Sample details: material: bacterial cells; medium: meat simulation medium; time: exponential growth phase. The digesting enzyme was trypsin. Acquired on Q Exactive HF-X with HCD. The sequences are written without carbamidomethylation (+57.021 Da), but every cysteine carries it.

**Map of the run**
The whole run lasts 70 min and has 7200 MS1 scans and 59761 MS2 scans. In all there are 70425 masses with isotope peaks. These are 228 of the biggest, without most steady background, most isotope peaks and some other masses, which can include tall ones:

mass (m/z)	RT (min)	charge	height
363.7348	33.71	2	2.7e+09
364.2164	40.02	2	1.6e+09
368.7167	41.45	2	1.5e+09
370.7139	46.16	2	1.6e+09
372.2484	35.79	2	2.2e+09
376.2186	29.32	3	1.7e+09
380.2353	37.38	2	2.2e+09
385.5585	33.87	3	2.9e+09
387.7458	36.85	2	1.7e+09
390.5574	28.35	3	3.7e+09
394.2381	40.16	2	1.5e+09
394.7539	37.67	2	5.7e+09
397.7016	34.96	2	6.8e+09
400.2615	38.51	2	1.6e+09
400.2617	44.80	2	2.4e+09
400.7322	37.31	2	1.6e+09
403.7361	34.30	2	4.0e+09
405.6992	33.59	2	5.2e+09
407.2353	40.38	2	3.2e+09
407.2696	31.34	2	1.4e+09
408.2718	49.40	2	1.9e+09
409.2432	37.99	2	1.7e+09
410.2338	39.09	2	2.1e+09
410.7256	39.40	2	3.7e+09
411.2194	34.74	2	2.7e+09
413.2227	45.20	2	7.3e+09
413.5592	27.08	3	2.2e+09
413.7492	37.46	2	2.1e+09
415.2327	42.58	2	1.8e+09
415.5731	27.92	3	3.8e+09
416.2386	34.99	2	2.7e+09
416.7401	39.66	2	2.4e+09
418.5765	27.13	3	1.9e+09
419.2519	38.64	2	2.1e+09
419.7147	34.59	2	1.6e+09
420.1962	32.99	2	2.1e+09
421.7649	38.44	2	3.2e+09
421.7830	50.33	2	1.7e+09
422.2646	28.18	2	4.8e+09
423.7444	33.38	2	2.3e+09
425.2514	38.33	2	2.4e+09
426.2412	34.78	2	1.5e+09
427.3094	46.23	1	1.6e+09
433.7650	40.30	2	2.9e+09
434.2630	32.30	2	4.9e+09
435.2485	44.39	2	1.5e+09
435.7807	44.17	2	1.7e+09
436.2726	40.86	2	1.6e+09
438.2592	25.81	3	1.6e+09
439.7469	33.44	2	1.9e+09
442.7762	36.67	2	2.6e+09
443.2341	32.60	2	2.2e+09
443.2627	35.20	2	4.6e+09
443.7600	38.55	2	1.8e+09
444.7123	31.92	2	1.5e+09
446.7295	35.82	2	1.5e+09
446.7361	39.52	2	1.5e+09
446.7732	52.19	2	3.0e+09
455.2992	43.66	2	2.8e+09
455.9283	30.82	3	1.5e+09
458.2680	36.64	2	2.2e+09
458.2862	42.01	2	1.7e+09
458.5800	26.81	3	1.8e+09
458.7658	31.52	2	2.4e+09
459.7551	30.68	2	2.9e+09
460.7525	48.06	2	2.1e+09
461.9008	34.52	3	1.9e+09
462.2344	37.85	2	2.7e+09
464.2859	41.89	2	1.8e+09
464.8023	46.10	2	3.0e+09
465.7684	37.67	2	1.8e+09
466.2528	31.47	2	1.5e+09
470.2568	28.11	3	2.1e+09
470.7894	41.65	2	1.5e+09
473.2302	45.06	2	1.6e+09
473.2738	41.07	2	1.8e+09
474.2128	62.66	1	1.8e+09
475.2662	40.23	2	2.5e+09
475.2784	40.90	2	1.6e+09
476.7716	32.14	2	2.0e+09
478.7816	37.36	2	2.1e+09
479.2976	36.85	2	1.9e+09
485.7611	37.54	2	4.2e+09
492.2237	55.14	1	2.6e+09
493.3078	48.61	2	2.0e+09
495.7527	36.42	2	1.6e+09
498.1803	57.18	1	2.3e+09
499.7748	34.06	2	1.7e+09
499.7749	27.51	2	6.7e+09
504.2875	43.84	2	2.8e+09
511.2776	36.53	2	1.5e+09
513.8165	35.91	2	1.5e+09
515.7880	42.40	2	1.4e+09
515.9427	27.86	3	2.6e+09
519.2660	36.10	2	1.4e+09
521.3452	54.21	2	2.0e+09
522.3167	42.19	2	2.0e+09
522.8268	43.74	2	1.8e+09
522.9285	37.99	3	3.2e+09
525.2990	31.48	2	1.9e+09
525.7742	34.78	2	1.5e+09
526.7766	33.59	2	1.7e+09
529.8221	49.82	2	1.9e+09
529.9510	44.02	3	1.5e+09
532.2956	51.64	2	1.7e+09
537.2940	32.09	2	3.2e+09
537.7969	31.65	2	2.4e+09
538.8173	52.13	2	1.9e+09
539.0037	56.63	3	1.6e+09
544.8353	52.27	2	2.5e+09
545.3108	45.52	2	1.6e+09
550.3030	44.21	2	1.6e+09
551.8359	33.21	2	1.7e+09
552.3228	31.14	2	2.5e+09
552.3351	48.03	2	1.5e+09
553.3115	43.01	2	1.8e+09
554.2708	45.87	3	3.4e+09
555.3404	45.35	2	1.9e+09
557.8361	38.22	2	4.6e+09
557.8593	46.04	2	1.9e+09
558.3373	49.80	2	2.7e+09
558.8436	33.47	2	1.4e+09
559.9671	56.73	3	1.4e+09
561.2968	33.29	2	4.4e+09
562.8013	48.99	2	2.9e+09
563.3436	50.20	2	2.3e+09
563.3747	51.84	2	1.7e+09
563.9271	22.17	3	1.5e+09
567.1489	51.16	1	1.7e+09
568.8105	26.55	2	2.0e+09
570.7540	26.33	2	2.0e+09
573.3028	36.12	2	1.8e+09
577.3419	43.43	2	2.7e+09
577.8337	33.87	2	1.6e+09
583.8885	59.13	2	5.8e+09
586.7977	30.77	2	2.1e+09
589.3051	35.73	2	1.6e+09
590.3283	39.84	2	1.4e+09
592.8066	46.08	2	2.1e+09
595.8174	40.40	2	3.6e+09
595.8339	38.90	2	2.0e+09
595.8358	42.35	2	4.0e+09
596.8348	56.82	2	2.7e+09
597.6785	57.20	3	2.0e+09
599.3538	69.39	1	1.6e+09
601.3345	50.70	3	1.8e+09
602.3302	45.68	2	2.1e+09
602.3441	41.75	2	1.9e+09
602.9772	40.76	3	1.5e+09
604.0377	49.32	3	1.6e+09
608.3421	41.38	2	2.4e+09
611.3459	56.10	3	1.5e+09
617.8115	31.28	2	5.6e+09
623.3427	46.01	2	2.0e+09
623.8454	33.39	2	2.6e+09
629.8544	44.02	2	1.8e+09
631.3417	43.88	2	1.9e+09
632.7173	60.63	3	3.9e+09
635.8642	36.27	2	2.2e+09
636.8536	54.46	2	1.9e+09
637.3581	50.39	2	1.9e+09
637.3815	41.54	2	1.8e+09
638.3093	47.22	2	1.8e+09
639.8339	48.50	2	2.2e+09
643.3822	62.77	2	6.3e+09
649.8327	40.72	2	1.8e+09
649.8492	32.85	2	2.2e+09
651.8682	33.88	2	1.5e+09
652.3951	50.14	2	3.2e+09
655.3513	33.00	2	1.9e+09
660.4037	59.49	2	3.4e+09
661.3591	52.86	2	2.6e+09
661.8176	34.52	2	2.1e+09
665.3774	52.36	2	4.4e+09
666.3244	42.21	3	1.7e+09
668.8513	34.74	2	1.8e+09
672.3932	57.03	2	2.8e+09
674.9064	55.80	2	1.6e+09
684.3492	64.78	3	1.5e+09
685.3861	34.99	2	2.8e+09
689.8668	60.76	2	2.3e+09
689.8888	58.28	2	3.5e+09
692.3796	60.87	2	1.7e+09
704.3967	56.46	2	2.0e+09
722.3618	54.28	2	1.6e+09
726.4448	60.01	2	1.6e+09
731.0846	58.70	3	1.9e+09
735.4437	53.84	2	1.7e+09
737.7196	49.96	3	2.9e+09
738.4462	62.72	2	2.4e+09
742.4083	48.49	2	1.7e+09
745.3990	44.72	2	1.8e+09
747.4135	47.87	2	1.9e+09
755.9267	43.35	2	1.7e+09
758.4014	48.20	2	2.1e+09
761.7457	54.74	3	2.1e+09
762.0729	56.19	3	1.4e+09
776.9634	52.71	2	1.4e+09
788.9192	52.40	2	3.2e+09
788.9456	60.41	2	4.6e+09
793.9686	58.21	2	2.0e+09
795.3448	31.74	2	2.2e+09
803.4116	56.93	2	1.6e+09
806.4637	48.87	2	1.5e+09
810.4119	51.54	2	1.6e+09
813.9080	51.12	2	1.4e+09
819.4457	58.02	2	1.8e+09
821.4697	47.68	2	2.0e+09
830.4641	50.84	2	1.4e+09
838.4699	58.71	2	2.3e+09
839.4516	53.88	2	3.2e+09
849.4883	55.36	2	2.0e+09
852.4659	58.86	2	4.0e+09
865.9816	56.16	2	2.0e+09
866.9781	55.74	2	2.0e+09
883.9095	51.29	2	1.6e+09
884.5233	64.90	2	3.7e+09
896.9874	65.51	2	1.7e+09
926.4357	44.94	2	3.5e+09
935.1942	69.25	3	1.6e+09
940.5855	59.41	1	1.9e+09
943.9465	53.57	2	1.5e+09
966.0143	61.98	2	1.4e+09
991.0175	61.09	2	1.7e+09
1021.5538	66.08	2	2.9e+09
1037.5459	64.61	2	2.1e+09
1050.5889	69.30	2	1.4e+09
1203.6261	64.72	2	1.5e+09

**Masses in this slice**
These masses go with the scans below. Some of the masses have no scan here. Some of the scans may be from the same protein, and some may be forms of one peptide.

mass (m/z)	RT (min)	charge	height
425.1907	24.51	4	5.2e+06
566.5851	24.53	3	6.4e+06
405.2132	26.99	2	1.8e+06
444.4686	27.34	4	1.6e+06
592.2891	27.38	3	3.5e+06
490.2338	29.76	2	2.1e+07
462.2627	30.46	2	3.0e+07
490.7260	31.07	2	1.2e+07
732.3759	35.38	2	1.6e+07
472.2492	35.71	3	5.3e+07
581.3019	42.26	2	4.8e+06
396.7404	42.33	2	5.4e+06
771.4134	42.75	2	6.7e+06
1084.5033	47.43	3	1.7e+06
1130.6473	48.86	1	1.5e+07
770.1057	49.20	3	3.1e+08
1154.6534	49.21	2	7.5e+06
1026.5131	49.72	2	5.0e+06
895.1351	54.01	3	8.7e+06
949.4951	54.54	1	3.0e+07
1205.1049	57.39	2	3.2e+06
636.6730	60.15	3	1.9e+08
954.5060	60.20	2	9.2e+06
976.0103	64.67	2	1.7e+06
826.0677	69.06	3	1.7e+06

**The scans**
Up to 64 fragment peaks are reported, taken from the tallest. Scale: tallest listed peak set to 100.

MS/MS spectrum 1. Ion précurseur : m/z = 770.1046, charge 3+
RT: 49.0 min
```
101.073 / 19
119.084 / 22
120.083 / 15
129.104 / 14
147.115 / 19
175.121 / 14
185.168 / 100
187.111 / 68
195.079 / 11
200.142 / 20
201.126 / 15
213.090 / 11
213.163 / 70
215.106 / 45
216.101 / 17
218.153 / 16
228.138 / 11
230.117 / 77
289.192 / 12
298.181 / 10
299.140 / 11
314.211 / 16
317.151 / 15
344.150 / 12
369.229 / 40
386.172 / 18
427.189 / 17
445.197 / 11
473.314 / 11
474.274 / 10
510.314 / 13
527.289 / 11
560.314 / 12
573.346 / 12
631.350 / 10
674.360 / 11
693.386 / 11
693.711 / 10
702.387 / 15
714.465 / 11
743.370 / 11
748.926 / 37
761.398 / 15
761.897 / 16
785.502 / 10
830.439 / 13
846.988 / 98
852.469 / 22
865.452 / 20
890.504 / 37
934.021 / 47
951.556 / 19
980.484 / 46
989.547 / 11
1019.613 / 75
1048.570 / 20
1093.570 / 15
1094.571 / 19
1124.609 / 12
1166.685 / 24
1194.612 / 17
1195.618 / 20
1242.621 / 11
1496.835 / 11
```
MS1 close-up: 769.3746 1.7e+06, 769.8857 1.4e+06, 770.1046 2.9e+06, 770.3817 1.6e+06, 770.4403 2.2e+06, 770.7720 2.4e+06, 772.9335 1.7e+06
Matches:
1) IVTQSSPVTTQFPHAAGIALAAK, probability 99%
Protein: 2-oxoisovalerate dehydrogenase subunit alpha (bkdAA, A0A2X0QP21)
Fragment matches:
| m/z | ion |
|---|---|
| 101.073 | Imm-Q |
| 120.083 | Imm-F |
| 129.104 | y1-H2O |
| 147.115 | y1 |
| 185.168 | a2 |
| 200.142 | y2-H2O |
| 201.126 | y2-NH3 |
| 213.163 | b2 |
| 216.101 | QS internal |
| 218.153 | y2 |
| 230.117 | TQ internal |
| 289.192 | y3 |
| 298.181 | PVT internal |
| 299.140 | TQS-H2O internal |
| 314.211 | b3 |
| 317.151 | TQS internal |
| 473.314 | y5 |
| 510.314 | y11^2+ |
| 527.289 | PVTTQ internal |
| 674.360 | PVTTQF internal |
| 714.465 | y8 |
| 748.926 | y15^2+ |
| 785.502 | y9 |
| 846.988 | y17^2+ |
| 890.504 | y18^2+ |
| 934.021 | y19^2+ |
| 1019.613 | y11 |
| 1048.570 | y21^2+ |
| 1124.609 | b11-H2O |
| 1166.685 | y12 |
| 1496.835 | y15 |
Likely co-fragmented peptide: DVETLDYEVEVAR (2+, m/z 769.38): y1 175.121, b2 215.106, b3 344.150, b4 445.197, y4 474.274, y5 573.346, y6 702.387, y7 865.452, y8 980.484, y9 1093.570, y10 1194.612

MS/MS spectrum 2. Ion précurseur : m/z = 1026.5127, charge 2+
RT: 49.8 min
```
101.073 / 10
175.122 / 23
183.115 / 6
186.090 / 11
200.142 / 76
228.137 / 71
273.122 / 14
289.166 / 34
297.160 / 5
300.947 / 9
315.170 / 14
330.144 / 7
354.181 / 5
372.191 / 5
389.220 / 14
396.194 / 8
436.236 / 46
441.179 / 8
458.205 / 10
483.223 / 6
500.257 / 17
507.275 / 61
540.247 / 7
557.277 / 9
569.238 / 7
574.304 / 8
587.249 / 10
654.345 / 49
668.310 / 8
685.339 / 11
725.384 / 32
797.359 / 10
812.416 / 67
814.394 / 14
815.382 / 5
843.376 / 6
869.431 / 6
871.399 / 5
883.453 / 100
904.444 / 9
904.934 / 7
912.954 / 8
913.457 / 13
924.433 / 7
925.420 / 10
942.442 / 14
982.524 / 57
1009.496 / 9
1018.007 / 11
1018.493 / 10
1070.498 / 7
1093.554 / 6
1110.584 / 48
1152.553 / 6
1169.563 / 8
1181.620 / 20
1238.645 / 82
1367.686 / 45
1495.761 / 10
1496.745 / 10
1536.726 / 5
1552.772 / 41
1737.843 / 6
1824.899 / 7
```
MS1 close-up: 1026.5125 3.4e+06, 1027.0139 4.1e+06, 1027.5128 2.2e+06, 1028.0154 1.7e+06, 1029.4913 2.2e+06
Matches:
1) NISGQGQEGAQVASAFAFNR, probability 99%
Protein: 2-oxoisovalerate dehydrogenase subunit alpha (bkdAA, A0A2X0QP21)
Fragment matches:
| m/z | ion |
|---|---|
| 101.073 | Imm-Q |
| 175.122 | y1 |
| 186.090 | GQ internal |
| 200.142 | a2 |
| 228.137 | b2 |
| 273.122 | SGQ internal |
| 289.166 | y2 |
| 297.160 | b3-H2O |
| 315.170 | b3 |
| 330.144 | SGQG internal |
| 354.181 | b4-H2O |
| 372.191 | b4 |
| 436.236 | y3 |
| 483.223 | b5-NH3 |
| 500.257 | b5 |
| 507.275 | y4 |
| 540.247 | b6-NH3 |
| 557.277 | b6 |
| 654.345 | y5 |
| 668.310 | b7-NH3 |
| 685.339 | b7 |
| 725.384 | y6 |
| 797.359 | b8-NH3 |
| 812.416 | y7 |
| 869.431 | y17^2+ |
| 871.399 | b9 |
| 883.453 | y8 |
| 912.954 | y18^2+ |
| 913.457 | y18^2+ isotope |
| 924.433 | b10-H2O |
| 925.420 | b10-NH3 |
| 942.442 | b10 |
| 982.524 | y9 |
| 1018.007 | precursor-NH3^2+ |
| 1070.498 | b11 |
| 1093.554 | y10-NH3 |
| 1110.584 | y10 |
| 1152.553 | b12-NH3 |
| 1169.563 | b12 |
| 1181.620 | y11 |
| 1238.645 | y12 |
| 1367.686 | y13 |
| 1495.761 | y14 |
| 1552.772 | y15 |
| 1737.843 | y17 |
| 1824.899 | y18 |

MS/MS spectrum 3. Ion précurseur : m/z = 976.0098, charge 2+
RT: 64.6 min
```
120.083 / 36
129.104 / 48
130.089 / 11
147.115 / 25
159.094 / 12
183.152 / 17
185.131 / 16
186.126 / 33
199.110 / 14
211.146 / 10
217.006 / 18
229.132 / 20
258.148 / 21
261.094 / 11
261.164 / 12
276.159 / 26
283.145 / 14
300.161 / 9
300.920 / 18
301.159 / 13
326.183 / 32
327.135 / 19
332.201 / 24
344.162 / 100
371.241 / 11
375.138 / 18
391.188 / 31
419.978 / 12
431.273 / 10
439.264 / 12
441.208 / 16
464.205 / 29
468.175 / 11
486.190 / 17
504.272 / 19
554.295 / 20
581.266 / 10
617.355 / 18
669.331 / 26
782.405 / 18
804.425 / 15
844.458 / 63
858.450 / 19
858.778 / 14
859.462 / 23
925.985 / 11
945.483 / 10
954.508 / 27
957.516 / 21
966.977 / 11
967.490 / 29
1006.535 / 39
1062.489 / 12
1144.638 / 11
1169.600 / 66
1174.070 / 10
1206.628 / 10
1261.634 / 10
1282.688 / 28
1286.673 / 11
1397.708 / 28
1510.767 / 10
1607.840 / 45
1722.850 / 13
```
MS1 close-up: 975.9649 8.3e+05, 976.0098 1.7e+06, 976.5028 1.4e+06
Matches:
1) [+43.0058]-GKDPLDIYFNQLLDEK, probability 90%
Protein: 2-oxoisovalerate dehydrogenase subunit alpha (bkdAA, A0A2X0QP21)
Fragment matches:
| m/z | ion |
|---|---|
| 120.083 | Imm-F |
| 129.104 | y1-H2O |
| 130.089 | y1-NH3 |
| 147.115 | y1 |
| 183.152 | PL-CO internal |
| 211.146 | PL internal |
| 229.132 | b2 |
| 258.148 | y2-H2O |
| 276.159 | y2 |
| 327.135 | b3-NH3 |
| 344.162 | b3 |
| 391.188 | y3 |
| 441.208 | b4 |
| 504.272 | y4 |
| 554.295 | b5 |
| 617.355 | y5 |
| 669.331 | b6 |
| 782.405 | b7 |
| 804.425 | y13^2+ |
| 859.462 | y7 |
| 925.985 | y15^2+ |
| 945.483 | b8 |
| 966.977 | precursor-H2O^2+ |
| 967.490 | precursor-NH3^2+ |
| 1006.535 | y8 |
| 1169.600 | y9 |
| 1282.688 | y10 |
| 1397.708 | y11 |
| 1510.767 | y12 |
| 1607.840 | y13 |
| 1722.850 | y14 |

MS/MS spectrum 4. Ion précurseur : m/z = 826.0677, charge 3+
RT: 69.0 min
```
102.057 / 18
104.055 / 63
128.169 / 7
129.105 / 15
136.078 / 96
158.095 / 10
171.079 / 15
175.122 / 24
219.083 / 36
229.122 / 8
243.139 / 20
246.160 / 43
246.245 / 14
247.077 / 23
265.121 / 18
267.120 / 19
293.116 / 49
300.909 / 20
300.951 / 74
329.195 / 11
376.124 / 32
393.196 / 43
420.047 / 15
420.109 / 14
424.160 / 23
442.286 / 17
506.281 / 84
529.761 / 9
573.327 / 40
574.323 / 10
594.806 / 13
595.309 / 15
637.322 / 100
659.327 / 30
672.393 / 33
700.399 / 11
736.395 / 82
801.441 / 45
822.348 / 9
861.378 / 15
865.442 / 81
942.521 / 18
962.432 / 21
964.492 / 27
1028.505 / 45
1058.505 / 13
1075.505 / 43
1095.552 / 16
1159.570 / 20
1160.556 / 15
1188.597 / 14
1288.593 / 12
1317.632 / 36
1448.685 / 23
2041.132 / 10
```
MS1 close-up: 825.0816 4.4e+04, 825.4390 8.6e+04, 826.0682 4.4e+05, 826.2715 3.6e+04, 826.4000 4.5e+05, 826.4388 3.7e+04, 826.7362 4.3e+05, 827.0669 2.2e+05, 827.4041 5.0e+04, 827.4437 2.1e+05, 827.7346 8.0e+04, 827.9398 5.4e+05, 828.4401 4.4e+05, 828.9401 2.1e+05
Matches:
1) DMELDKETLLEMYEVMLM[+15.9949]AR, probability 99%
Protein: 2-oxoisovalerate dehydrogenase subunit alpha (bkdAA, A0A2X0QP21)
Fragment matches:
| m/z | ion |
|---|---|
| 102.057 | Imm-E |
| 104.055 | Imm-M |
| 136.078 | Imm-Y |
| 158.095 | y1-NH3 |
| 175.122 | y1 |
| 219.083 | a2 |
| 229.122 | LD internal |
| 243.139 | EL internal |
| 246.160 | y2 |
| 247.077 | b2 |
| 265.121 | YE-CO internal |
| 293.116 | YE internal |
| 329.195 | y3-CH4SO |
| 376.124 | b3 |
| 393.196 | y3 |
| 424.160 | EMY internal |
| 442.286 | y4-CH4SO |
| 506.281 | y4 |
| 573.327 | y5-CH4SO |
| 594.806 | b10^2+ |
| 595.309 | b10^2+ isotope |
| 637.322 | y5 |
| 659.327 | b11^2+ |
| 672.393 | y6-CH4SO |
| 736.395 | y6 |
| 801.441 | y7-CH4SO |
| 861.378 | b7 |
| 865.442 | y7 |
| 962.432 | b8 |
| 1028.505 | y8 |
| 1075.505 | b9 |
| 1095.552 | y9-CH4SO |
| 1188.597 | b10 |
| 1288.593 | y10 |
| 1317.632 | b11 |
| 1448.685 | b12 |

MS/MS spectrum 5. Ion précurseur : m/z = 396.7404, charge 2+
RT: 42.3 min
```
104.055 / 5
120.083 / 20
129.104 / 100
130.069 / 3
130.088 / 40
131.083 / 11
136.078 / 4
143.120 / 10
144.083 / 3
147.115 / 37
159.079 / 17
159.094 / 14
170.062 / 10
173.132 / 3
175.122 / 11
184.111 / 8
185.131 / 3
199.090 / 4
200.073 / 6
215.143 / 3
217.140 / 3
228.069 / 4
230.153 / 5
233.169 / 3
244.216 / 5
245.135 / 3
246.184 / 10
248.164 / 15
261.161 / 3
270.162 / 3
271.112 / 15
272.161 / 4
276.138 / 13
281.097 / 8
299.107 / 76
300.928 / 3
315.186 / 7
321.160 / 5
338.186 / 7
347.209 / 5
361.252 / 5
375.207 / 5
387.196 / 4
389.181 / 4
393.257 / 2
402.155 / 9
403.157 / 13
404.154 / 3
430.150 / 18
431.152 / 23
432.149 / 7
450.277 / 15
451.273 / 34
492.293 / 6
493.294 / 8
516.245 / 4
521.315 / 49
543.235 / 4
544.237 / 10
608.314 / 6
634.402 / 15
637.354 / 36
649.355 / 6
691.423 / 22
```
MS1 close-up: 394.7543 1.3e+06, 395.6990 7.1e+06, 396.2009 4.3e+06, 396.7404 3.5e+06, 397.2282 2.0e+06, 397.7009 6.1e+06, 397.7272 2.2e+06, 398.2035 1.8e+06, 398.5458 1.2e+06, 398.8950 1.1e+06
Matches:
1) TGIAGFVK, probability 99%
Protein: Acetolactate synthase small subunit (ilvN, A0A1D2L387)
Fragment matches:
| m/z | ion |
|---|---|
| 120.083 | Imm-F |
| 129.104 | y1-H2O |
| 130.088 | y1-NH3 |
| 131.083 | a2 |
| 147.115 | y1 |
| 159.079 | b2 |
| 246.184 | y2 |
| 261.161 | y5^2+ |
| 272.161 | b3 |
| 276.138 | AGF internal |
| 375.207 | AGFV internal |
| 393.257 | y3 |
| 450.277 | y4 |
| 521.315 | y5 |
| 634.402 | y6 |
| 691.423 | y7 |

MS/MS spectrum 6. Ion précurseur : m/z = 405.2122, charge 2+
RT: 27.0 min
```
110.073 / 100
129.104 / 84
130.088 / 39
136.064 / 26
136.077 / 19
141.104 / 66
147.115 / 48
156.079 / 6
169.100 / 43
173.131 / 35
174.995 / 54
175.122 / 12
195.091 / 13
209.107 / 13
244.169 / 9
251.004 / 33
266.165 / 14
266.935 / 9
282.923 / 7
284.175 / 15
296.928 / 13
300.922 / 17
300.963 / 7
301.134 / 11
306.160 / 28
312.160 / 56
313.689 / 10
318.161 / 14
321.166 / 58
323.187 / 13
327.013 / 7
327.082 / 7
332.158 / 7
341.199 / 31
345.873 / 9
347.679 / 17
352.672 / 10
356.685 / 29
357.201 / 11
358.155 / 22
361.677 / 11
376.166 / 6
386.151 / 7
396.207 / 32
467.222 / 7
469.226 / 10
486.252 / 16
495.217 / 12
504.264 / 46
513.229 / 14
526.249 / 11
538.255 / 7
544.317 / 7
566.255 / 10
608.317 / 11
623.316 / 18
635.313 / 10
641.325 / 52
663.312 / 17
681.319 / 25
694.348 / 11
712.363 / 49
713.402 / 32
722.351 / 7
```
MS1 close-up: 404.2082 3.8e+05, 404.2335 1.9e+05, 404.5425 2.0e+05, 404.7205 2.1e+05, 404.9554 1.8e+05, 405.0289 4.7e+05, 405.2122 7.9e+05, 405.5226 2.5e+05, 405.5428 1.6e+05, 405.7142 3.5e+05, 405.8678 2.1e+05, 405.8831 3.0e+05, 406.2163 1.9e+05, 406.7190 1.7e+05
Matches:
1) PAHYGHK, probability 99%
Protein: 2-oxoisovalerate dehydrogenase subunit alpha (bkdAA, A0A2X0QP21)
Fragment matches:
| m/z | ion |
|---|---|
| 110.073 | Imm-H |
| 129.104 | y1-H2O |
| 130.088 | y1-NH3 |
| 136.077 | Imm-Y |
| 141.104 | a2 |
| 147.115 | y1 |
| 169.100 | b2 |
| 195.091 | GH internal |
| 209.107 | AH internal |
| 266.165 | y2-H2O |
| 284.175 | y2 |
| 301.134 | HY internal |
| 306.160 | b3 |
| 321.166 | y5^2+ |
| 323.187 | y3-H2O |
| 332.158 | b6^2+ |
| 341.199 | y3 |
| 356.685 | y6^2+ |
| 358.155 | HYG internal |
| 396.207 | precursor-H2O^2+ |
| 469.226 | b4 |
| 486.252 | y4-H2O |
| 495.217 | HYGH internal |
| 504.264 | y4 |
| 526.249 | b5 |
| 635.313 | a6 |
| 641.325 | y5 |
| 663.312 | b6 |
| 712.363 | y6 |

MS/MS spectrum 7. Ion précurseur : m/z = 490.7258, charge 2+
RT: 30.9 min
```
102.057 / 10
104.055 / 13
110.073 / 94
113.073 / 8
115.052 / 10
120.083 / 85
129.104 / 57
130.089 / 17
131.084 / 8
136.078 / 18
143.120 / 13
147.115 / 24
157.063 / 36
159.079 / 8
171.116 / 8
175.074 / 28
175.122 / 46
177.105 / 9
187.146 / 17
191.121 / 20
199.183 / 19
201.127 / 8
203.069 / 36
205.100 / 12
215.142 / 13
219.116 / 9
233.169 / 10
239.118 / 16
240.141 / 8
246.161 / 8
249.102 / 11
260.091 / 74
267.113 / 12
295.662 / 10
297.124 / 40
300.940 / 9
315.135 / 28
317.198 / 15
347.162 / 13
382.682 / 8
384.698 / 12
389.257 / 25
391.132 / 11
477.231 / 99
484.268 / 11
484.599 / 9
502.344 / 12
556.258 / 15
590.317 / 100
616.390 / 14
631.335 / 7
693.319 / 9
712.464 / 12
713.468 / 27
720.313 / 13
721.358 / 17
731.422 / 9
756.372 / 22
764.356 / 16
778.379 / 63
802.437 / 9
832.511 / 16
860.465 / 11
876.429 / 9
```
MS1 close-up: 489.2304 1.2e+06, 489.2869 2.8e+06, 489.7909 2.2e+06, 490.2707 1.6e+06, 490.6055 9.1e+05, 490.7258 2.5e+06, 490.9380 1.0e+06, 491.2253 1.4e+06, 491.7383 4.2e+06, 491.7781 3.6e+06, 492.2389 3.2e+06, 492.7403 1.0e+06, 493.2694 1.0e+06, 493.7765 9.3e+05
Matches:
1) SN[+0.9840]GMICAAR, probability 95%
Protein: DUF4479 domain-containing protein (CNY62_10185, A0A1D2LFM6)
Fragment matches:
| m/z | ion |
|---|---|
| 104.055 | Imm-M |
| 175.074 | a2 |
| 175.122 | y1 |
| 203.069 | b2 |
| 239.118 | y4^2+ |
| 246.161 | y2 |
| 260.091 | b3 |
| 295.662 | y5^2+ |
| 317.198 | y3 |
| 391.132 | b4 |
| 477.231 | y4 |
| 590.317 | y5 |
| 721.358 | y6 |
| 778.379 | y7 |

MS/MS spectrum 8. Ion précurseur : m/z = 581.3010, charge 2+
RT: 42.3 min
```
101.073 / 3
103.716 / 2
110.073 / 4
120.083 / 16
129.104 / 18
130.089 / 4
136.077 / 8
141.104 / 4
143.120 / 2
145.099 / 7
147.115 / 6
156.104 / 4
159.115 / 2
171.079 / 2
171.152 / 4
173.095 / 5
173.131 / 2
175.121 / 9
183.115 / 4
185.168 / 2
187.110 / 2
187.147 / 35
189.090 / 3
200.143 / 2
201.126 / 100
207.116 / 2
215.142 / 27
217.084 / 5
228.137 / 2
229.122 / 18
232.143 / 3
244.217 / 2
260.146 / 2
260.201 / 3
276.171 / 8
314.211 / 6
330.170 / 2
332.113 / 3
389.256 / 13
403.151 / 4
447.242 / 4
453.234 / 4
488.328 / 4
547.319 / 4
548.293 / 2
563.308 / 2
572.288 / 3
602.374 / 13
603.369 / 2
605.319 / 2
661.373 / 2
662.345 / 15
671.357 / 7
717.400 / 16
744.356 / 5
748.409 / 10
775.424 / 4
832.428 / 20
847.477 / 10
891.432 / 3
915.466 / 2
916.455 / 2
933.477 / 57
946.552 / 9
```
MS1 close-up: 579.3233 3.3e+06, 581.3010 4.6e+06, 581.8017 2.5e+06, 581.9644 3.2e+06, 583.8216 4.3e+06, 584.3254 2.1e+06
Matches:
1) DITDDNVLTR, probability 99%
Protein: Acetolactate synthase small subunit (ilvN, A0A1D2L387)
Fragment matches:
| m/z | ion |
|---|---|
| 175.121 | y1 |
| 189.090 | TD-CO internal |
| 201.126 | a2 |
| 217.084 | TD internal |
| 229.122 | b2 |
| 276.171 | y2 |
| 330.170 | b3 |
| 332.113 | TDD internal |
| 389.256 | y3 |
| 488.328 | y4 |
| 572.288 | precursor-H2O^2+ |
| 602.374 | y5 |
| 717.400 | y6 |
| 832.428 | y7 |
| 915.466 | y8-H2O |
| 916.455 | y8-NH3 |
| 933.477 | y8 |
Likely co-fragmented peptide: TLVVSLTHYK (2+, m/z 580.85): y1 147.115, b2 215.142, b3 314.211, y3 447.242, y4 548.293, y5 661.373, y6 748.409, y7 847.477, y8 946.552

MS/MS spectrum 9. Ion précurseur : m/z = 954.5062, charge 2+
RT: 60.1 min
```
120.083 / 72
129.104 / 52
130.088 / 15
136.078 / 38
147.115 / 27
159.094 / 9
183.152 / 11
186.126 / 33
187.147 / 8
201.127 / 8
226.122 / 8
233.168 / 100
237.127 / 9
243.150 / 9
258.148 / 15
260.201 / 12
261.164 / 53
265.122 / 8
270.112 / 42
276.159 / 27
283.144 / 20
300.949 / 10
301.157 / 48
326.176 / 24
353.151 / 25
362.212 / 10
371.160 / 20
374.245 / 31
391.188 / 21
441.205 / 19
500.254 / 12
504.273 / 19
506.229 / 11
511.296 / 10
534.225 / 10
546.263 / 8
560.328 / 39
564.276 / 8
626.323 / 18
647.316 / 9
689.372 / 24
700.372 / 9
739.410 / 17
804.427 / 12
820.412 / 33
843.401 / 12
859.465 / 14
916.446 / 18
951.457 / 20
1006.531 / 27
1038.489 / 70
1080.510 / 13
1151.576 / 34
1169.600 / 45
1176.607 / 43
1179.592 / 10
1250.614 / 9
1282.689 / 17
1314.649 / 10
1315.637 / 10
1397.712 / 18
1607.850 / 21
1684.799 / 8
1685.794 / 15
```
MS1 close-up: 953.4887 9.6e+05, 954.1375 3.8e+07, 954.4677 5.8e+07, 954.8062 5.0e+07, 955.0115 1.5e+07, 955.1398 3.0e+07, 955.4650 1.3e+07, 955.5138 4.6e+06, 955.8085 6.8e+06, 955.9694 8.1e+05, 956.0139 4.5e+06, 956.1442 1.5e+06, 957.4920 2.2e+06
Against scan 3, the neutral mass is about 43.01 Da lighter. The peaks in common include scan 3's y4, y7, y8, y9, y10, y11, y13 and y13^2+. Moved by the same mass: scan 3's b2 to 186.126, b3 to 301.157, b5 to 511.296, b6 to 626.323, b7 to 739.410.
Matches:
1) GKDPLDIYFNQLLDEK, probability 99%
Protein: 2-oxoisovalerate dehydrogenase subunit alpha (bkdAA, A0A2X0QP21)
Fragment matches:
| m/z | ion |
|---|---|
| 120.083 | Imm-F |
| 129.104 | y1-H2O |
| 130.088 | y1-NH3 |
| 136.078 | Imm-Y |
| 147.115 | y1 |
| 186.126 | b2 |
| 258.148 | y2-H2O |
| 276.159 | y2 |
| 283.144 | b3-H2O |
| 301.157 | b3 |
| 326.176 | DPL internal |
| 391.188 | y3 |
| 441.205 | DPLD internal |
| 504.273 | y4 |
| 511.296 | b5 |
| 626.323 | b6 |
| 739.410 | b7 |
| 804.427 | y13^2+ |
| 859.465 | y7 |
| 1006.531 | y8 |
| 1169.600 | y9 |
| 1282.689 | y10 |
| 1397.712 | y11 |
| 1607.850 | y13 |
Likely co-fragmented peptide: LFTDSLANKGEPGDTYLSMMEWNIK (3+, m/z 954.13): y2 260.201, b2 261.164, b3 362.212, y3 374.245, y4 560.328, b5 564.276, y5 689.372, y6 820.412, y7 951.457, y8 1038.489, y9 1151.576, b11 1176.607, y10 1314.649, y14 1684.799

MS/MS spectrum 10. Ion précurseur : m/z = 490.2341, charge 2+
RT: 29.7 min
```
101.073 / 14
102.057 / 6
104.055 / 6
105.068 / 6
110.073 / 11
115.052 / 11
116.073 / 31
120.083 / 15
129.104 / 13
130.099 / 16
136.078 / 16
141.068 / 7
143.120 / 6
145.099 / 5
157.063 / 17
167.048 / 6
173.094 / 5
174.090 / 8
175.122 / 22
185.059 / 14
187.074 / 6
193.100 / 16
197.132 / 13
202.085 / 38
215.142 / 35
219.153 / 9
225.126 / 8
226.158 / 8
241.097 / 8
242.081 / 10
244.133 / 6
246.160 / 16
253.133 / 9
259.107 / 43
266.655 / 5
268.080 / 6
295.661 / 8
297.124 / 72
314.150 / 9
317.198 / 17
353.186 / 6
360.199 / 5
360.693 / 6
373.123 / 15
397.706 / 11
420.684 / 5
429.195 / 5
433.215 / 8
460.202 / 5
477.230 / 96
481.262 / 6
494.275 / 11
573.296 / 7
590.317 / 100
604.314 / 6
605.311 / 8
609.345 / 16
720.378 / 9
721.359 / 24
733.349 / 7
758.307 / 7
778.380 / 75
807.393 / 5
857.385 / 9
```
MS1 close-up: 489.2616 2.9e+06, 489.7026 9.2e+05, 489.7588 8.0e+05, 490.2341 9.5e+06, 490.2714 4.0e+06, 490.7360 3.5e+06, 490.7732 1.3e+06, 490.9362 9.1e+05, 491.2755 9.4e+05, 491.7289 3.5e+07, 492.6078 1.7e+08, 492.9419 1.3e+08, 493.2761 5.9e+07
Against scan 7, this peptide measures about 0.98 Da lighter. Shared peaks include scan 7's y1, y2, y3, y4, y5, y5^2+, y6 and y7. Moved by the same mass: that scan's b2 to 202.085, b3 to 259.107.
Matches:
1) SNGMICAAR, probability 99%
Protein: DUF4479 domain-containing protein (CNY62_10185, A0A1D2LFM6)
Fragment matches:
| m/z | ion |
|---|---|
| 104.055 | Imm-M |
| 174.090 | a2 |
| 175.122 | y1 |
| 185.059 | b2-NH3 |
| 202.085 | b2 |
| 241.097 | b3-H2O |
| 242.081 | b3-NH3 |
| 246.160 | y2 |
| 259.107 | b3 |
| 295.661 | y5^2+ |
| 317.198 | y3 |
| 373.123 | b4-NH3 |
| 460.202 | y4-NH3 |
| 477.230 | y4 |
| 590.317 | y5 |
| 721.359 | y6 |
| 778.380 | y7 |

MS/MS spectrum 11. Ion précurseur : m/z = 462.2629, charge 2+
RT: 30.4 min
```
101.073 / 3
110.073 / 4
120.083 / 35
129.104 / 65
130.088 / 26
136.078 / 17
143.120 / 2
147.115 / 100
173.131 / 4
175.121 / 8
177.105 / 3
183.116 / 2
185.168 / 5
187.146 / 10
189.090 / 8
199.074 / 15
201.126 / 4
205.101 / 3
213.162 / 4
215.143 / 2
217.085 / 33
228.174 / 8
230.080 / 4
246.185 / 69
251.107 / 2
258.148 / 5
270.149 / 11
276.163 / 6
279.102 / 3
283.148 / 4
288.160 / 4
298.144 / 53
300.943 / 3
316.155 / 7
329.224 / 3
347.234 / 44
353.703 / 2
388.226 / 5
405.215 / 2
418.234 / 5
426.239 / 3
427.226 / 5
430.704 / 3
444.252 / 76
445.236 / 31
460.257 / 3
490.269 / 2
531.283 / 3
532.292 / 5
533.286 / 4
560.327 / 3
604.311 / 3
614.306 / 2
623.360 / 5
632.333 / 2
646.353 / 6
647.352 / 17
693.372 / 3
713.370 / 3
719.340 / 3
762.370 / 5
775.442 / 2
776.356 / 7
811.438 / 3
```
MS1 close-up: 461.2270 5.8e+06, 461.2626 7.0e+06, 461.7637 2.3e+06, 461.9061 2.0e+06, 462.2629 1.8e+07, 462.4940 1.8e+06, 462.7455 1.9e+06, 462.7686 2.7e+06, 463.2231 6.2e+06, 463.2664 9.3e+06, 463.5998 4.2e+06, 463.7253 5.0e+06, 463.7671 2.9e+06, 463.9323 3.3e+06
Matches:
1) KEFLNSGK as its M+1 isotope, probability 50%
Protein: ATP-dependent Clp protease proteolytic subunit (CNY62_02470, A0A1D2L6Y7), if the peptide is right
Fragment matches:
| m/z | ion |
|---|---|
| 120.083 | Imm-F |
| 130.088 | y1-NH3 |
| 147.115 | y1 |
| 258.148 | b2 |
| 405.215 | b3 |
| 632.333 | b5 |
| 647.352 | y6-H2O |

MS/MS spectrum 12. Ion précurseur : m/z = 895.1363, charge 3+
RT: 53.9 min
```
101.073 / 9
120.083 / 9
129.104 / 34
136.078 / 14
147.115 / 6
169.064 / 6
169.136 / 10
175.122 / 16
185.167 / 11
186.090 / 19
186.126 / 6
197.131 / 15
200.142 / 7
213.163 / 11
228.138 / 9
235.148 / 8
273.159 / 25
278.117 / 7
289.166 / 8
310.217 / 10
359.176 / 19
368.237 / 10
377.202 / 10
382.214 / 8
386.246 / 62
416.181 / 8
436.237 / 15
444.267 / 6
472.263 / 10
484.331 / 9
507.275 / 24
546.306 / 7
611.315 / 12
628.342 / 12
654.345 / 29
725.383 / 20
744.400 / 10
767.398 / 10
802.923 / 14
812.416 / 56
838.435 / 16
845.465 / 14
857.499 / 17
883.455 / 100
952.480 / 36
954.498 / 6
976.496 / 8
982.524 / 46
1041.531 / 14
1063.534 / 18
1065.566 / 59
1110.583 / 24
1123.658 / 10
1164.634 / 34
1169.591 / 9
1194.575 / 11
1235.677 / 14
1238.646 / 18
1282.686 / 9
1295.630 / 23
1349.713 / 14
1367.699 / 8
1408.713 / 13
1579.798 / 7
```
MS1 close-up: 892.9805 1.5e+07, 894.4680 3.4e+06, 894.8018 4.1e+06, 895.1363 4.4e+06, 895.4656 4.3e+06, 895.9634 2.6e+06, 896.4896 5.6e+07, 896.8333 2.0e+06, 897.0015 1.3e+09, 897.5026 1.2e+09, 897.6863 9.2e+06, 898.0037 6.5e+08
Matches:
1) SGKIPFNISGQGQEGAQVASAFAFNR as its M+2 isotope, probability 98%
Protein: 2-oxoisovalerate dehydrogenase subunit alpha (bkdAA, A0A2X0QP21)
Fragment matches:
| m/z | ion |
|---|---|
| 101.073 | Imm-Q |
| 120.083 | Imm-F |
| 175.122 | y1 |
| 186.090 | GQ internal |
| 186.126 | GK internal |
| 200.142 | NI-CO internal |
| 228.138 | NI internal |
| 273.159 | b3 |
| 289.166 | y2 |
| 359.176 | PFN internal |
| 368.237 | b4-H2O |
| 386.246 | b4 |
| 436.237 | y3 |
| 472.263 | IPFN internal |
| 507.275 | y4 |
| 611.315 | y12-NH3^2+ |
| 654.345 | y5 |
| 725.383 | y6 |
| 812.416 | y7 |
| 857.499 | b8 |
| 883.455 | y8 |
| 982.524 | y9 |
| 1110.583 | y10 |
| 1238.646 | y12 |
| 1367.699 | y13 |

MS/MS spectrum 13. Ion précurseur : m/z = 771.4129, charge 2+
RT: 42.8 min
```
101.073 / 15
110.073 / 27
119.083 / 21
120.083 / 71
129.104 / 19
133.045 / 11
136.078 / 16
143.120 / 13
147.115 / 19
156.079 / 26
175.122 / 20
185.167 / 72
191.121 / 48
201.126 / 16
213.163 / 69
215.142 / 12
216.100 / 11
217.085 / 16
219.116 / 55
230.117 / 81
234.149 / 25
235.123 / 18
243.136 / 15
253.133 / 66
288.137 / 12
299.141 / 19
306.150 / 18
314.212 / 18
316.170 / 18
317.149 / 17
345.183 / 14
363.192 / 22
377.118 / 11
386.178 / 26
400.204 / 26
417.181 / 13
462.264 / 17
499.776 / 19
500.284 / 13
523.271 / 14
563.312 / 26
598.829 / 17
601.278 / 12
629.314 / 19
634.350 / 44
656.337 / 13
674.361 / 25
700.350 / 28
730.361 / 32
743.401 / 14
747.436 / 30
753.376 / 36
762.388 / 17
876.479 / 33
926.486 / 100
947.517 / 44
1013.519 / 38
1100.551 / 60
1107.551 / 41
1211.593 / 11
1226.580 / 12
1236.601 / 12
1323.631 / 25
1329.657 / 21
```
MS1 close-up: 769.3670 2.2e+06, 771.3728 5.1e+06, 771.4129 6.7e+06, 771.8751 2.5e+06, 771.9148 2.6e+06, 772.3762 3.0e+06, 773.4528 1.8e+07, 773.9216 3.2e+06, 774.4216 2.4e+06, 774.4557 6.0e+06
Against scan 1, the neutral mass is about 766.48 Da lighter. Shared peaks include scan 1's b2 and b3. Shifted by that mass: that scan's y11 to 253.133 (y2 here), y12 to 400.204 (y3 here), y15 to 730.361 (y6 here).
Matches:
1) IVTQSSPVTTQFPH, probability 99%
Protein: 2-oxoisovalerate dehydrogenase subunit alpha (bkdAA, A0A2X0QP21)
Fragment matches:
| m/z | ion |
|---|---|
| 101.073 | Imm-Q |
| 110.073 | Imm-H |
| 120.083 | Imm-F |
| 156.079 | y1 |
| 185.167 | a2 |
| 213.163 | b2 |
| 235.123 | y2-H2O |
| 253.133 | y2 |
| 299.141 | TQS-H2O internal |
| 314.212 | b3 |
| 317.149 | TQS internal |
| 400.204 | y3 |
| 629.314 | y5 |
| 674.361 | PVTTQF internal |
| 730.361 | y6 |
| 926.486 | y8 |
| 1013.519 | y9 |
| 1100.551 | y10 |
| 1211.593 | y11-NH3 |
| 1329.657 | y12 |

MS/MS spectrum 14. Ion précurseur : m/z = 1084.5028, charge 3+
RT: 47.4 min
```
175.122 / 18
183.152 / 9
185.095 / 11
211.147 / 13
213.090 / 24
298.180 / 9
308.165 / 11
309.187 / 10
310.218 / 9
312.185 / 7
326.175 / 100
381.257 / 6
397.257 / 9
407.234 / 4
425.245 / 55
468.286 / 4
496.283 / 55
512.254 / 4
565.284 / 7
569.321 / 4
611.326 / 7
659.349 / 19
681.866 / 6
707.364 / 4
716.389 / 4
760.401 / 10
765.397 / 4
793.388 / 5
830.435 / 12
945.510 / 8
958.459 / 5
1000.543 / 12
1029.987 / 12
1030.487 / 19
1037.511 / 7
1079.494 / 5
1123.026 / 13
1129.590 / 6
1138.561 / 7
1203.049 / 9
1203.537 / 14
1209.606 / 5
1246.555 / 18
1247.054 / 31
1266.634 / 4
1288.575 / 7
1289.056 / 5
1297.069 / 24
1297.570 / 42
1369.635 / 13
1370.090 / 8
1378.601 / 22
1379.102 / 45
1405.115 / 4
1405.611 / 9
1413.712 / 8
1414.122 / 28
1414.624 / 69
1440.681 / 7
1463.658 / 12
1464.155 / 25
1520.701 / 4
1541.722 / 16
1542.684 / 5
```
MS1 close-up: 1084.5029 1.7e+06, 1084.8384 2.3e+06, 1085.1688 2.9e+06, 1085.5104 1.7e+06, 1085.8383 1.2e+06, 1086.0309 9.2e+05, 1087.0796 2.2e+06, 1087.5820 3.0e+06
Matches:
1) DPIVAYTSCGEGSSNQGDFHEGINFASVHR, probability 99%
Protein: 2-oxoisovalerate dehydrogenase subunit alpha (bkdAA, A0A2X0QP21)
Fragment matches:
| m/z | ion |
|---|---|
| 175.122 | y1 |
| 183.152 | PI-CO internal |
| 185.095 | a2 |
| 211.147 | PI internal |
| 213.090 | b2 |
| 298.180 | a3 |
| 308.165 | b3-H2O |
| 310.218 | PIV internal |
| 312.185 | y2 |
| 326.175 | b3 |
| 381.257 | PIVA internal |
| 407.234 | b4-H2O |
| 425.245 | b4 |
| 468.286 | a5 |
| 496.283 | b5 |
| 569.321 | y5 |
| 659.349 | b6 |
| 707.364 | y12^2+ |
| 716.389 | y6 |
| 760.401 | b7 |
| 793.388 | y14^2+ |
| 830.435 | y7 |
| 1000.543 | y9 |
| 1029.987 | y19^2+ |
| 1030.487 | y19^2+ isotope |
| 1123.026 | y21^2+ |
| 1129.590 | y10 |
| 1203.049 | y22^2+ |
| 1246.555 | y23^2+ |
| 1247.054 | y23^2+ isotope |
| 1266.634 | y11 |
| 1288.575 | y24-NH3^2+ |
| 1297.069 | y24^2+ |
| 1297.570 | y24^2+ isotope |
| 1370.090 | y25-NH3^2+ |
| 1378.601 | y25^2+ |
| 1379.102 | y25^2+ isotope |
| 1405.115 | y26-H2O^2+ |
| 1405.611 | y26-NH3^2+ |
| 1413.712 | y12 |
| 1414.122 | y26^2+ |
| 1414.624 | y26^2+ isotope |
| 1463.658 | y27^2+ |
| 1464.155 | y27^2+ isotope |

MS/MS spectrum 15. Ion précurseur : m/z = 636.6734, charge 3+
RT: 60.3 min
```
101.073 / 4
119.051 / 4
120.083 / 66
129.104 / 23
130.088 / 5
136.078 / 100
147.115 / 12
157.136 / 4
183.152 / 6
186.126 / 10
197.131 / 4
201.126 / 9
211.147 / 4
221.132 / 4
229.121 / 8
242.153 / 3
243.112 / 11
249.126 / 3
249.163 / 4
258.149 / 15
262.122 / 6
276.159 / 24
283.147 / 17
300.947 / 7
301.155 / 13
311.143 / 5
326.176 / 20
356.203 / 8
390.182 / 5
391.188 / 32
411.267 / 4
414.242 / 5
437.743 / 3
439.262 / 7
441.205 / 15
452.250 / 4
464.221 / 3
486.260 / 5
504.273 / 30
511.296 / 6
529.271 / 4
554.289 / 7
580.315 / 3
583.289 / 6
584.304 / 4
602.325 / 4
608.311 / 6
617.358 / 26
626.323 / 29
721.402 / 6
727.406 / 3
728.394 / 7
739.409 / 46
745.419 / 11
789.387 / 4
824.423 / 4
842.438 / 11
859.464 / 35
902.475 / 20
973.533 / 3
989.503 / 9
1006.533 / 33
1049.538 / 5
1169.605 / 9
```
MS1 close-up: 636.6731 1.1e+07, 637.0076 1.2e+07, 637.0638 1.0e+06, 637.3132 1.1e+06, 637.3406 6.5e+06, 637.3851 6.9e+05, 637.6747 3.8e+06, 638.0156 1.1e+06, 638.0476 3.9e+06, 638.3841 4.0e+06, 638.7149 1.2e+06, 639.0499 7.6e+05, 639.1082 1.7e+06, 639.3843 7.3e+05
Same neutral mass as scan 9, at another charge and at about the same time. Shared peaks include scan 9's b7, y1, y2, y3, y4, y7, y8 and y9.
Matches:
1) GKDPLDIYFNQLLDEK, probability 99%
Protein: 2-oxoisovalerate dehydrogenase subunit alpha (bkdAA, A0A2X0QP21)
Fragment matches:
| m/z | ion |
|---|---|
| 101.073 | Imm-Q |
| 120.083 | Imm-F |
| 129.104 | y1-H2O |
| 130.088 | y1-NH3 |
| 136.078 | Imm-Y |
| 147.115 | y1 |
| 183.152 | PL-CO internal |
| 186.126 | b2 |
| 201.126 | LD-CO internal |
| 211.147 | PL internal |
| 229.121 | LD internal |
| 242.153 | QL internal |
| 243.112 | NQ internal |
| 258.149 | y2-H2O |
| 262.122 | FN internal |
| 276.159 | y2 |
| 283.147 | b3-H2O |
| 301.155 | b3 |
| 311.143 | YF internal |
| 326.176 | DPL internal |
| 390.182 | FNQ internal |
| 391.188 | y3 |
| 439.262 | PLDI internal |
| 441.205 | DPLD internal |
| 486.260 | y4-H2O |
| 504.273 | y4 |
| 511.296 | b5 |
| 602.325 | PLDIY internal |
| 608.311 | b6-H2O |
| 617.358 | y5 |
| 626.323 | b6 |
| 721.402 | b7-H2O |
| 727.406 | y6-H2O |
| 728.394 | y6-NH3 |
| 739.409 | b7 |
| 745.419 | y6 |
| 842.438 | y7-NH3 |
| 859.464 | y7 |
| 902.475 | b8 |
| 989.503 | y8-NH3 |
| 1006.533 | y8 |
| 1049.538 | b9 |
| 1169.605 | y9 |

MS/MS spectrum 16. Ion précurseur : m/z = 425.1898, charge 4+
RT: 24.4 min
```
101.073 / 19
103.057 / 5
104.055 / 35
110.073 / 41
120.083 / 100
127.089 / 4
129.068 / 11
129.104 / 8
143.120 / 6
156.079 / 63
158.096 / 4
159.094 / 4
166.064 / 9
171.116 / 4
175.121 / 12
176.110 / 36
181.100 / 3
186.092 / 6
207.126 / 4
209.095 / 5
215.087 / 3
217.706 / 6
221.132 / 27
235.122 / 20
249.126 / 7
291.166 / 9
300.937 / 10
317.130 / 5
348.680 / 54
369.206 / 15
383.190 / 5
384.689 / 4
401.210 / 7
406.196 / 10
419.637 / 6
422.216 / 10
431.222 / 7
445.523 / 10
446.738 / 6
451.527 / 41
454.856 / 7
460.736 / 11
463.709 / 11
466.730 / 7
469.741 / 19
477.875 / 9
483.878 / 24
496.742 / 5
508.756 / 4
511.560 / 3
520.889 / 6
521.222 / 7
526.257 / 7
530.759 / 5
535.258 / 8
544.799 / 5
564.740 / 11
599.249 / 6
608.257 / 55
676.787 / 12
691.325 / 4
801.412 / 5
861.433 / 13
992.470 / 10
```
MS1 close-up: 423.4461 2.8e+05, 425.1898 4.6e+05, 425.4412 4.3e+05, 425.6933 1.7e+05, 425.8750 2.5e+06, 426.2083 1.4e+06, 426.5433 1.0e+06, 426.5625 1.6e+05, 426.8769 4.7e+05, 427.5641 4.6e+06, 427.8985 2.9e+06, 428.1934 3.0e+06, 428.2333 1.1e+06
Matches:
1) FTPHSSDDDDRSYR, probability 99%
Protein: 2-oxoisovalerate dehydrogenase subunit alpha (bkdAA, A0A2X0QP21)
Fragment matches:
| m/z | ion |
|---|---|
| 110.073 | Imm-H |
| 120.083 | Imm-F |
| 158.096 | y1-NH3 |
| 175.121 | y1 |
| 207.126 | PH-CO internal |
| 221.132 | a2 |
| 235.122 | PH internal |
| 249.126 | b2 |
| 291.166 | y4^2+ |
| 348.680 | y5^2+ |
| 406.196 | y6^2+ |
| 451.527 | y11^3+ |
| 463.709 | y7^2+ |
| 483.878 | y12^3+ |
| 521.222 | y8^2+ |
| 564.740 | y9^2+ |
| 599.249 | y10-H2O^2+ |
| 608.257 | y10^2+ |
| 676.787 | y11^2+ |

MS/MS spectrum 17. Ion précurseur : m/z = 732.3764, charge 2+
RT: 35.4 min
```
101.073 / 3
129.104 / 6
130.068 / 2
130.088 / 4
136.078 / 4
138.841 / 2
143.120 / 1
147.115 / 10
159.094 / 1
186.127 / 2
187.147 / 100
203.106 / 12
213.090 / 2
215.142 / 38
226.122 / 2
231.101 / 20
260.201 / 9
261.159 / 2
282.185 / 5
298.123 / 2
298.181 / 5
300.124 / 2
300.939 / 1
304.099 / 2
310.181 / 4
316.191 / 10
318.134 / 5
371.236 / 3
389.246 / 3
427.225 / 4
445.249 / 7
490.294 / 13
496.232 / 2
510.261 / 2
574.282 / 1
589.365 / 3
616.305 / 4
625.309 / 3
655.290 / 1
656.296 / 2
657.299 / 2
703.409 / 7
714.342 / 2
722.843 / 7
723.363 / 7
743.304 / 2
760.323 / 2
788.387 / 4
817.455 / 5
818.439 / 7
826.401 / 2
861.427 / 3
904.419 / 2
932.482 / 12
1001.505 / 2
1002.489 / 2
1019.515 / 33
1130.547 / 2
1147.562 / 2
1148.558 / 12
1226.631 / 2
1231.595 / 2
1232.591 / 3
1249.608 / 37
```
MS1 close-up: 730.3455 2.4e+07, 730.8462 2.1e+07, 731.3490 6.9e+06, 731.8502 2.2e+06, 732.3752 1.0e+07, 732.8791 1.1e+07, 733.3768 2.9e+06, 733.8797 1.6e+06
Matches:
1) TITESNN[+0.9840]NVTEIK, probability 65%
2) TITESN[+0.9840]NNVTEIK, probability 30%
Localization is not certain.
Protein: DUF4479 domain-containing protein (CNY62_10185, A0A1D2LFM6)
Fragment matches (first sequence):
| m/z | ion |
|---|---|
| 129.104 | y1-H2O |
| 130.088 | y1-NH3 |
| 147.115 | y1 |
| 187.147 | a2 |
| 203.106 | TE-CO internal |
| 213.090 | TE-H2O internal |
| 215.142 | b2 |
| 231.101 | TE internal |
| 260.201 | y2 |
| 298.181 | b3-H2O |
| 300.124 | TES-H2O internal |
| 316.191 | b3 |
| 318.134 | TES internal |
| 371.236 | y3-H2O |
| 389.246 | y3 |
| 427.225 | b4-H2O |
| 490.294 | y4 |
| 510.261 | y9^2+ |
| 589.365 | y5 |
| 616.305 | y11-H2O^2+ |
| 625.309 | y11^2+ |
| 703.409 | y6 |
| 723.363 | precursor-H2O^2+ |
| 818.439 | y7 |
| 932.482 | y8 |
| 1001.505 | y9-H2O |
| 1002.489 | y9-NH3 |
| 1019.515 | y9 |
| 1130.547 | y10-H2O |
| 1148.558 | y10 |
| 1231.595 | y11-H2O |
| 1232.591 | y11-NH3 |
| 1249.608 | y11 |

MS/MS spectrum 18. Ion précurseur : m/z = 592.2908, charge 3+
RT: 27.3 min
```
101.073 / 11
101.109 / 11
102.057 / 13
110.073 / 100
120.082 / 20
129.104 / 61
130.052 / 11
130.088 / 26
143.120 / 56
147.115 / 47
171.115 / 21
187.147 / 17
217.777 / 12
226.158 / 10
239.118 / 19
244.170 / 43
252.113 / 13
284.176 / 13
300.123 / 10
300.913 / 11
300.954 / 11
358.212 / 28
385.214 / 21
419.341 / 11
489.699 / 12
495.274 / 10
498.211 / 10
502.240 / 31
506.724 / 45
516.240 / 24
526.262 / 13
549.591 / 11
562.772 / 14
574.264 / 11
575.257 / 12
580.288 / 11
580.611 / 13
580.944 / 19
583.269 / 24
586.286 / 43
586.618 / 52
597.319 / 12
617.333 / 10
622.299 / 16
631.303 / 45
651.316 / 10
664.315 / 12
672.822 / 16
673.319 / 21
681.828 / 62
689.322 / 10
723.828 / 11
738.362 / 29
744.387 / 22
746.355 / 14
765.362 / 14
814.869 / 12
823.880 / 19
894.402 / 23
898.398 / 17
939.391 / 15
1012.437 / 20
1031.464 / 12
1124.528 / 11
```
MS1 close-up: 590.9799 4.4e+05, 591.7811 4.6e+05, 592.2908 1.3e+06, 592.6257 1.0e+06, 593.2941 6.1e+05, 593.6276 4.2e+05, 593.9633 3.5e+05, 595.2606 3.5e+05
Matches:
1) [-17.0265]-QSTITHNEHFQANHK, probability 99%
Protein: DUF2179 domain-containing protein (BTBSAS_60099, A0A2X0QMN4)
Fragment matches:
| m/z | ion |
|---|---|
| 101.073 | Imm-Q |
| 101.109 | Imm-K |
| 102.057 | Imm-E |
| 110.073 | Imm-H |
| 120.082 | Imm-F |
| 129.104 | y1-H2O |
| 130.088 | y1-NH3 |
| 147.115 | y1 |
| 239.118 | TH internal |
| 252.113 | HN internal |
| 284.176 | y2 |
| 300.123 | b3 |
| 516.240 | b9^2+ |
| 526.262 | y13^3+ |
| 562.772 | y9^2+ |
| 580.288 | y5-NH3 |
| 586.286 | precursor-H2O^3+ |
| 586.618 | precursor-NH3^3+ |
| 597.319 | y5 |
| 622.299 | y10-H2O^2+ |
| 631.303 | y10^2+ |
| 651.316 | b6 |
| 672.822 | y11-H2O^2+ |
| 673.319 | y11-NH3^2+ |
| 681.828 | y11^2+ |
| 689.322 | b12^2+ |
| 738.362 | y12^2+ |
| 744.387 | y6 |
| 746.355 | b13^2+ |
| 765.362 | b7 |
| 814.869 | b14^2+ |
| 894.402 | b8 |
| 1031.464 | b9 |
| 1124.528 | y9 |

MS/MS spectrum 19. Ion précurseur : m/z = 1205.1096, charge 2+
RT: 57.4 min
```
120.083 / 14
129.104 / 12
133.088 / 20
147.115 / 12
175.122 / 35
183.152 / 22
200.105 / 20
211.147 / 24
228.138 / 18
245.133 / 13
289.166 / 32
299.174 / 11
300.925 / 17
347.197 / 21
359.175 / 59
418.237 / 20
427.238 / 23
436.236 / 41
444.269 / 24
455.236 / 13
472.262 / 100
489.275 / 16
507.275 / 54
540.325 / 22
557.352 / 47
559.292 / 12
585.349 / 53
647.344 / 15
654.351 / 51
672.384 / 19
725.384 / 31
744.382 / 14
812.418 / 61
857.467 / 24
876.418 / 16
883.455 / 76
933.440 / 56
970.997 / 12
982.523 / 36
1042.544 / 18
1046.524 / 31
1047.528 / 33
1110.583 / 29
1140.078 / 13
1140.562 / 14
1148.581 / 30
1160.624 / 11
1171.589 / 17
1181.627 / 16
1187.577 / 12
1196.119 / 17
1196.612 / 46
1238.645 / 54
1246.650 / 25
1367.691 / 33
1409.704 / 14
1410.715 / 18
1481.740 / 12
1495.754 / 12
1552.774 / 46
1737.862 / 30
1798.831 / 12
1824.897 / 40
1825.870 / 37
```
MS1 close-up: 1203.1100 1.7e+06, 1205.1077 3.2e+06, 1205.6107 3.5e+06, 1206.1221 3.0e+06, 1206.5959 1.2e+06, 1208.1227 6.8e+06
Compared with scan 2, the neutral mass is about 357.19 Da heavier. Recurring here: scan 2's y10, y11, y12, y13, y14, y15, y17 and y18. Shifted by that mass: scan 2's b5 to 857.467 (b8 here), b7 to 1042.544 (b10 here).
Matches:
1) IPFNISGQGQEGAQVASAFAFNR, probability 90%
Protein: 2-oxoisovalerate dehydrogenase subunit alpha (bkdAA, A0A2X0QP21)
Fragment matches:
| m/z | ion |
|---|---|
| 120.083 | Imm-F |
| 175.122 | y1 |
| 183.152 | a2 |
| 200.105 | AQ internal |
| 211.147 | b2 |
| 228.138 | NI internal |
| 245.133 | PF internal |
| 289.166 | y2 |
| 299.174 | AQV internal |
| 359.175 | PFN internal |
| 436.236 | y3 |
| 444.269 | a4 |
| 455.236 | b4-NH3 |
| 472.262 | b4 |
| 507.275 | y4 |
| 557.352 | a5 |
| 559.292 | PFNIS internal |
| 585.349 | b5 |
| 654.351 | y5 |
| 672.384 | b6 |
| 725.384 | y6 |
| 812.418 | y7 |
| 857.467 | b8 |
| 883.455 | y8 |
| 982.523 | y9 |
| 1042.544 | b10 |
| 1110.583 | y10 |
| 1148.581 | y22^2+ |
| 1171.589 | b11 |
| 1181.627 | y11 |
| 1196.119 | precursor-H2O^2+ |
| 1196.612 | precursor-NH3^2+ |
| 1238.645 | y12 |
| 1367.691 | y13 |
| 1409.704 | b14-H2O |
| 1410.715 | b14-H2O isotope |
| 1495.754 | y14 |
| 1552.774 | y15 |
| 1737.862 | y17 |
| 1824.897 | y18 |

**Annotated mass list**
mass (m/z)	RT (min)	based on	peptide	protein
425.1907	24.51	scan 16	FTPHSSDDDDRSYR	bkdAA
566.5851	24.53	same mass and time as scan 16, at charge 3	FTPHSSDDDDRSYR	bkdAA
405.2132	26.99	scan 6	PAHYGHK	bkdAA
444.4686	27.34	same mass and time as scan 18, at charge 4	[-17.0265]-QSTITHNEHFQANHK	DUF2179 domain-containing protein (A0A2X0QMN4)
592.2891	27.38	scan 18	[-17.0265]-QSTITHNEHFQANHK	DUF2179 domain-containing protein (A0A2X0QMN4)
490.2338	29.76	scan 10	SNGMICAAR	DUF4479 domain-containing protein (A0A1D2LFM6)
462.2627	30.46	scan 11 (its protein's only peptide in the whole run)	KEFLNSGK as its M+1 isotope (only a guess)	ATP-dependent Clp protease proteolytic subunit (A0A1D2L6Y7), if the peptide is right (rests on one peptide)
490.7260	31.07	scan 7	SN[+0.9840]GMICAAR	DUF4479 domain-containing protein (A0A1D2LFM6)
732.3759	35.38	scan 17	TITESNN[+0.9840]NVTEIK (site uncertain)	DUF4479 domain-containing protein (A0A1D2LFM6)
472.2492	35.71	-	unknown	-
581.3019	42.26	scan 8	DITDDNVLTR	ilvN
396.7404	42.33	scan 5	TGIAGFVK	ilvN
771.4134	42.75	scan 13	IVTQSSPVTTQFPH	bkdAA
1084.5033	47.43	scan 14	DPIVAYTSCGEGSSNQGDFHEGINFASVHR	bkdAA
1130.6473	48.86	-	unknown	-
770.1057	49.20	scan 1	IVTQSSPVTTQFPHAAGIALAAK	bkdAA
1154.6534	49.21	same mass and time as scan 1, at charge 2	IVTQSSPVTTQFPHAAGIALAAK	bkdAA
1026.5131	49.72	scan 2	NISGQGQEGAQVASAFAFNR	bkdAA
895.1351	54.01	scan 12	SGKIPFNISGQGQEGAQVASAFAFNR as its M+2 isotope	bkdAA
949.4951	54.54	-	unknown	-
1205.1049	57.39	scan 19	IPFNISGQGQEGAQVASAFAFNR	bkdAA
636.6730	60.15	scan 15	GKDPLDIYFNQLLDEK	bkdAA
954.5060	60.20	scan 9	GKDPLDIYFNQLLDEK	bkdAA
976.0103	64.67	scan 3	[+43.0058]-GKDPLDIYFNQLLDEK	bkdAA
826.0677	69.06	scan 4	DMELDKETLLEMYEVMLM[+15.9949]AR	bkdAA

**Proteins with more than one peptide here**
- Scans 1, 2, 3, 4, 6, 9, 12, 13, 14, 15, 16 and 19: 10 peptides of 2-oxoisovalerate dehydrogenase subunit alpha (bkdAA, A0A2X0QP21). These scans cover residues 15-34, 46-71, 115-121, 125-147, 151-180, 256-269 and 279-294 of its 343 residues.
- Scans 5 and 8: 2 peptides of Acetolactate synthase small subunit (ilvN, A0A1D2L387). These scans cover residues 76-85 and 147-154 of its 156 residues.
- Scans 7, 10 and 17: 2 peptides of DUF4479 domain-containing protein (CNY62_10185, A0A1D2LFM6). These scans cover residues 28-40 and 167-175 of its 206 residues.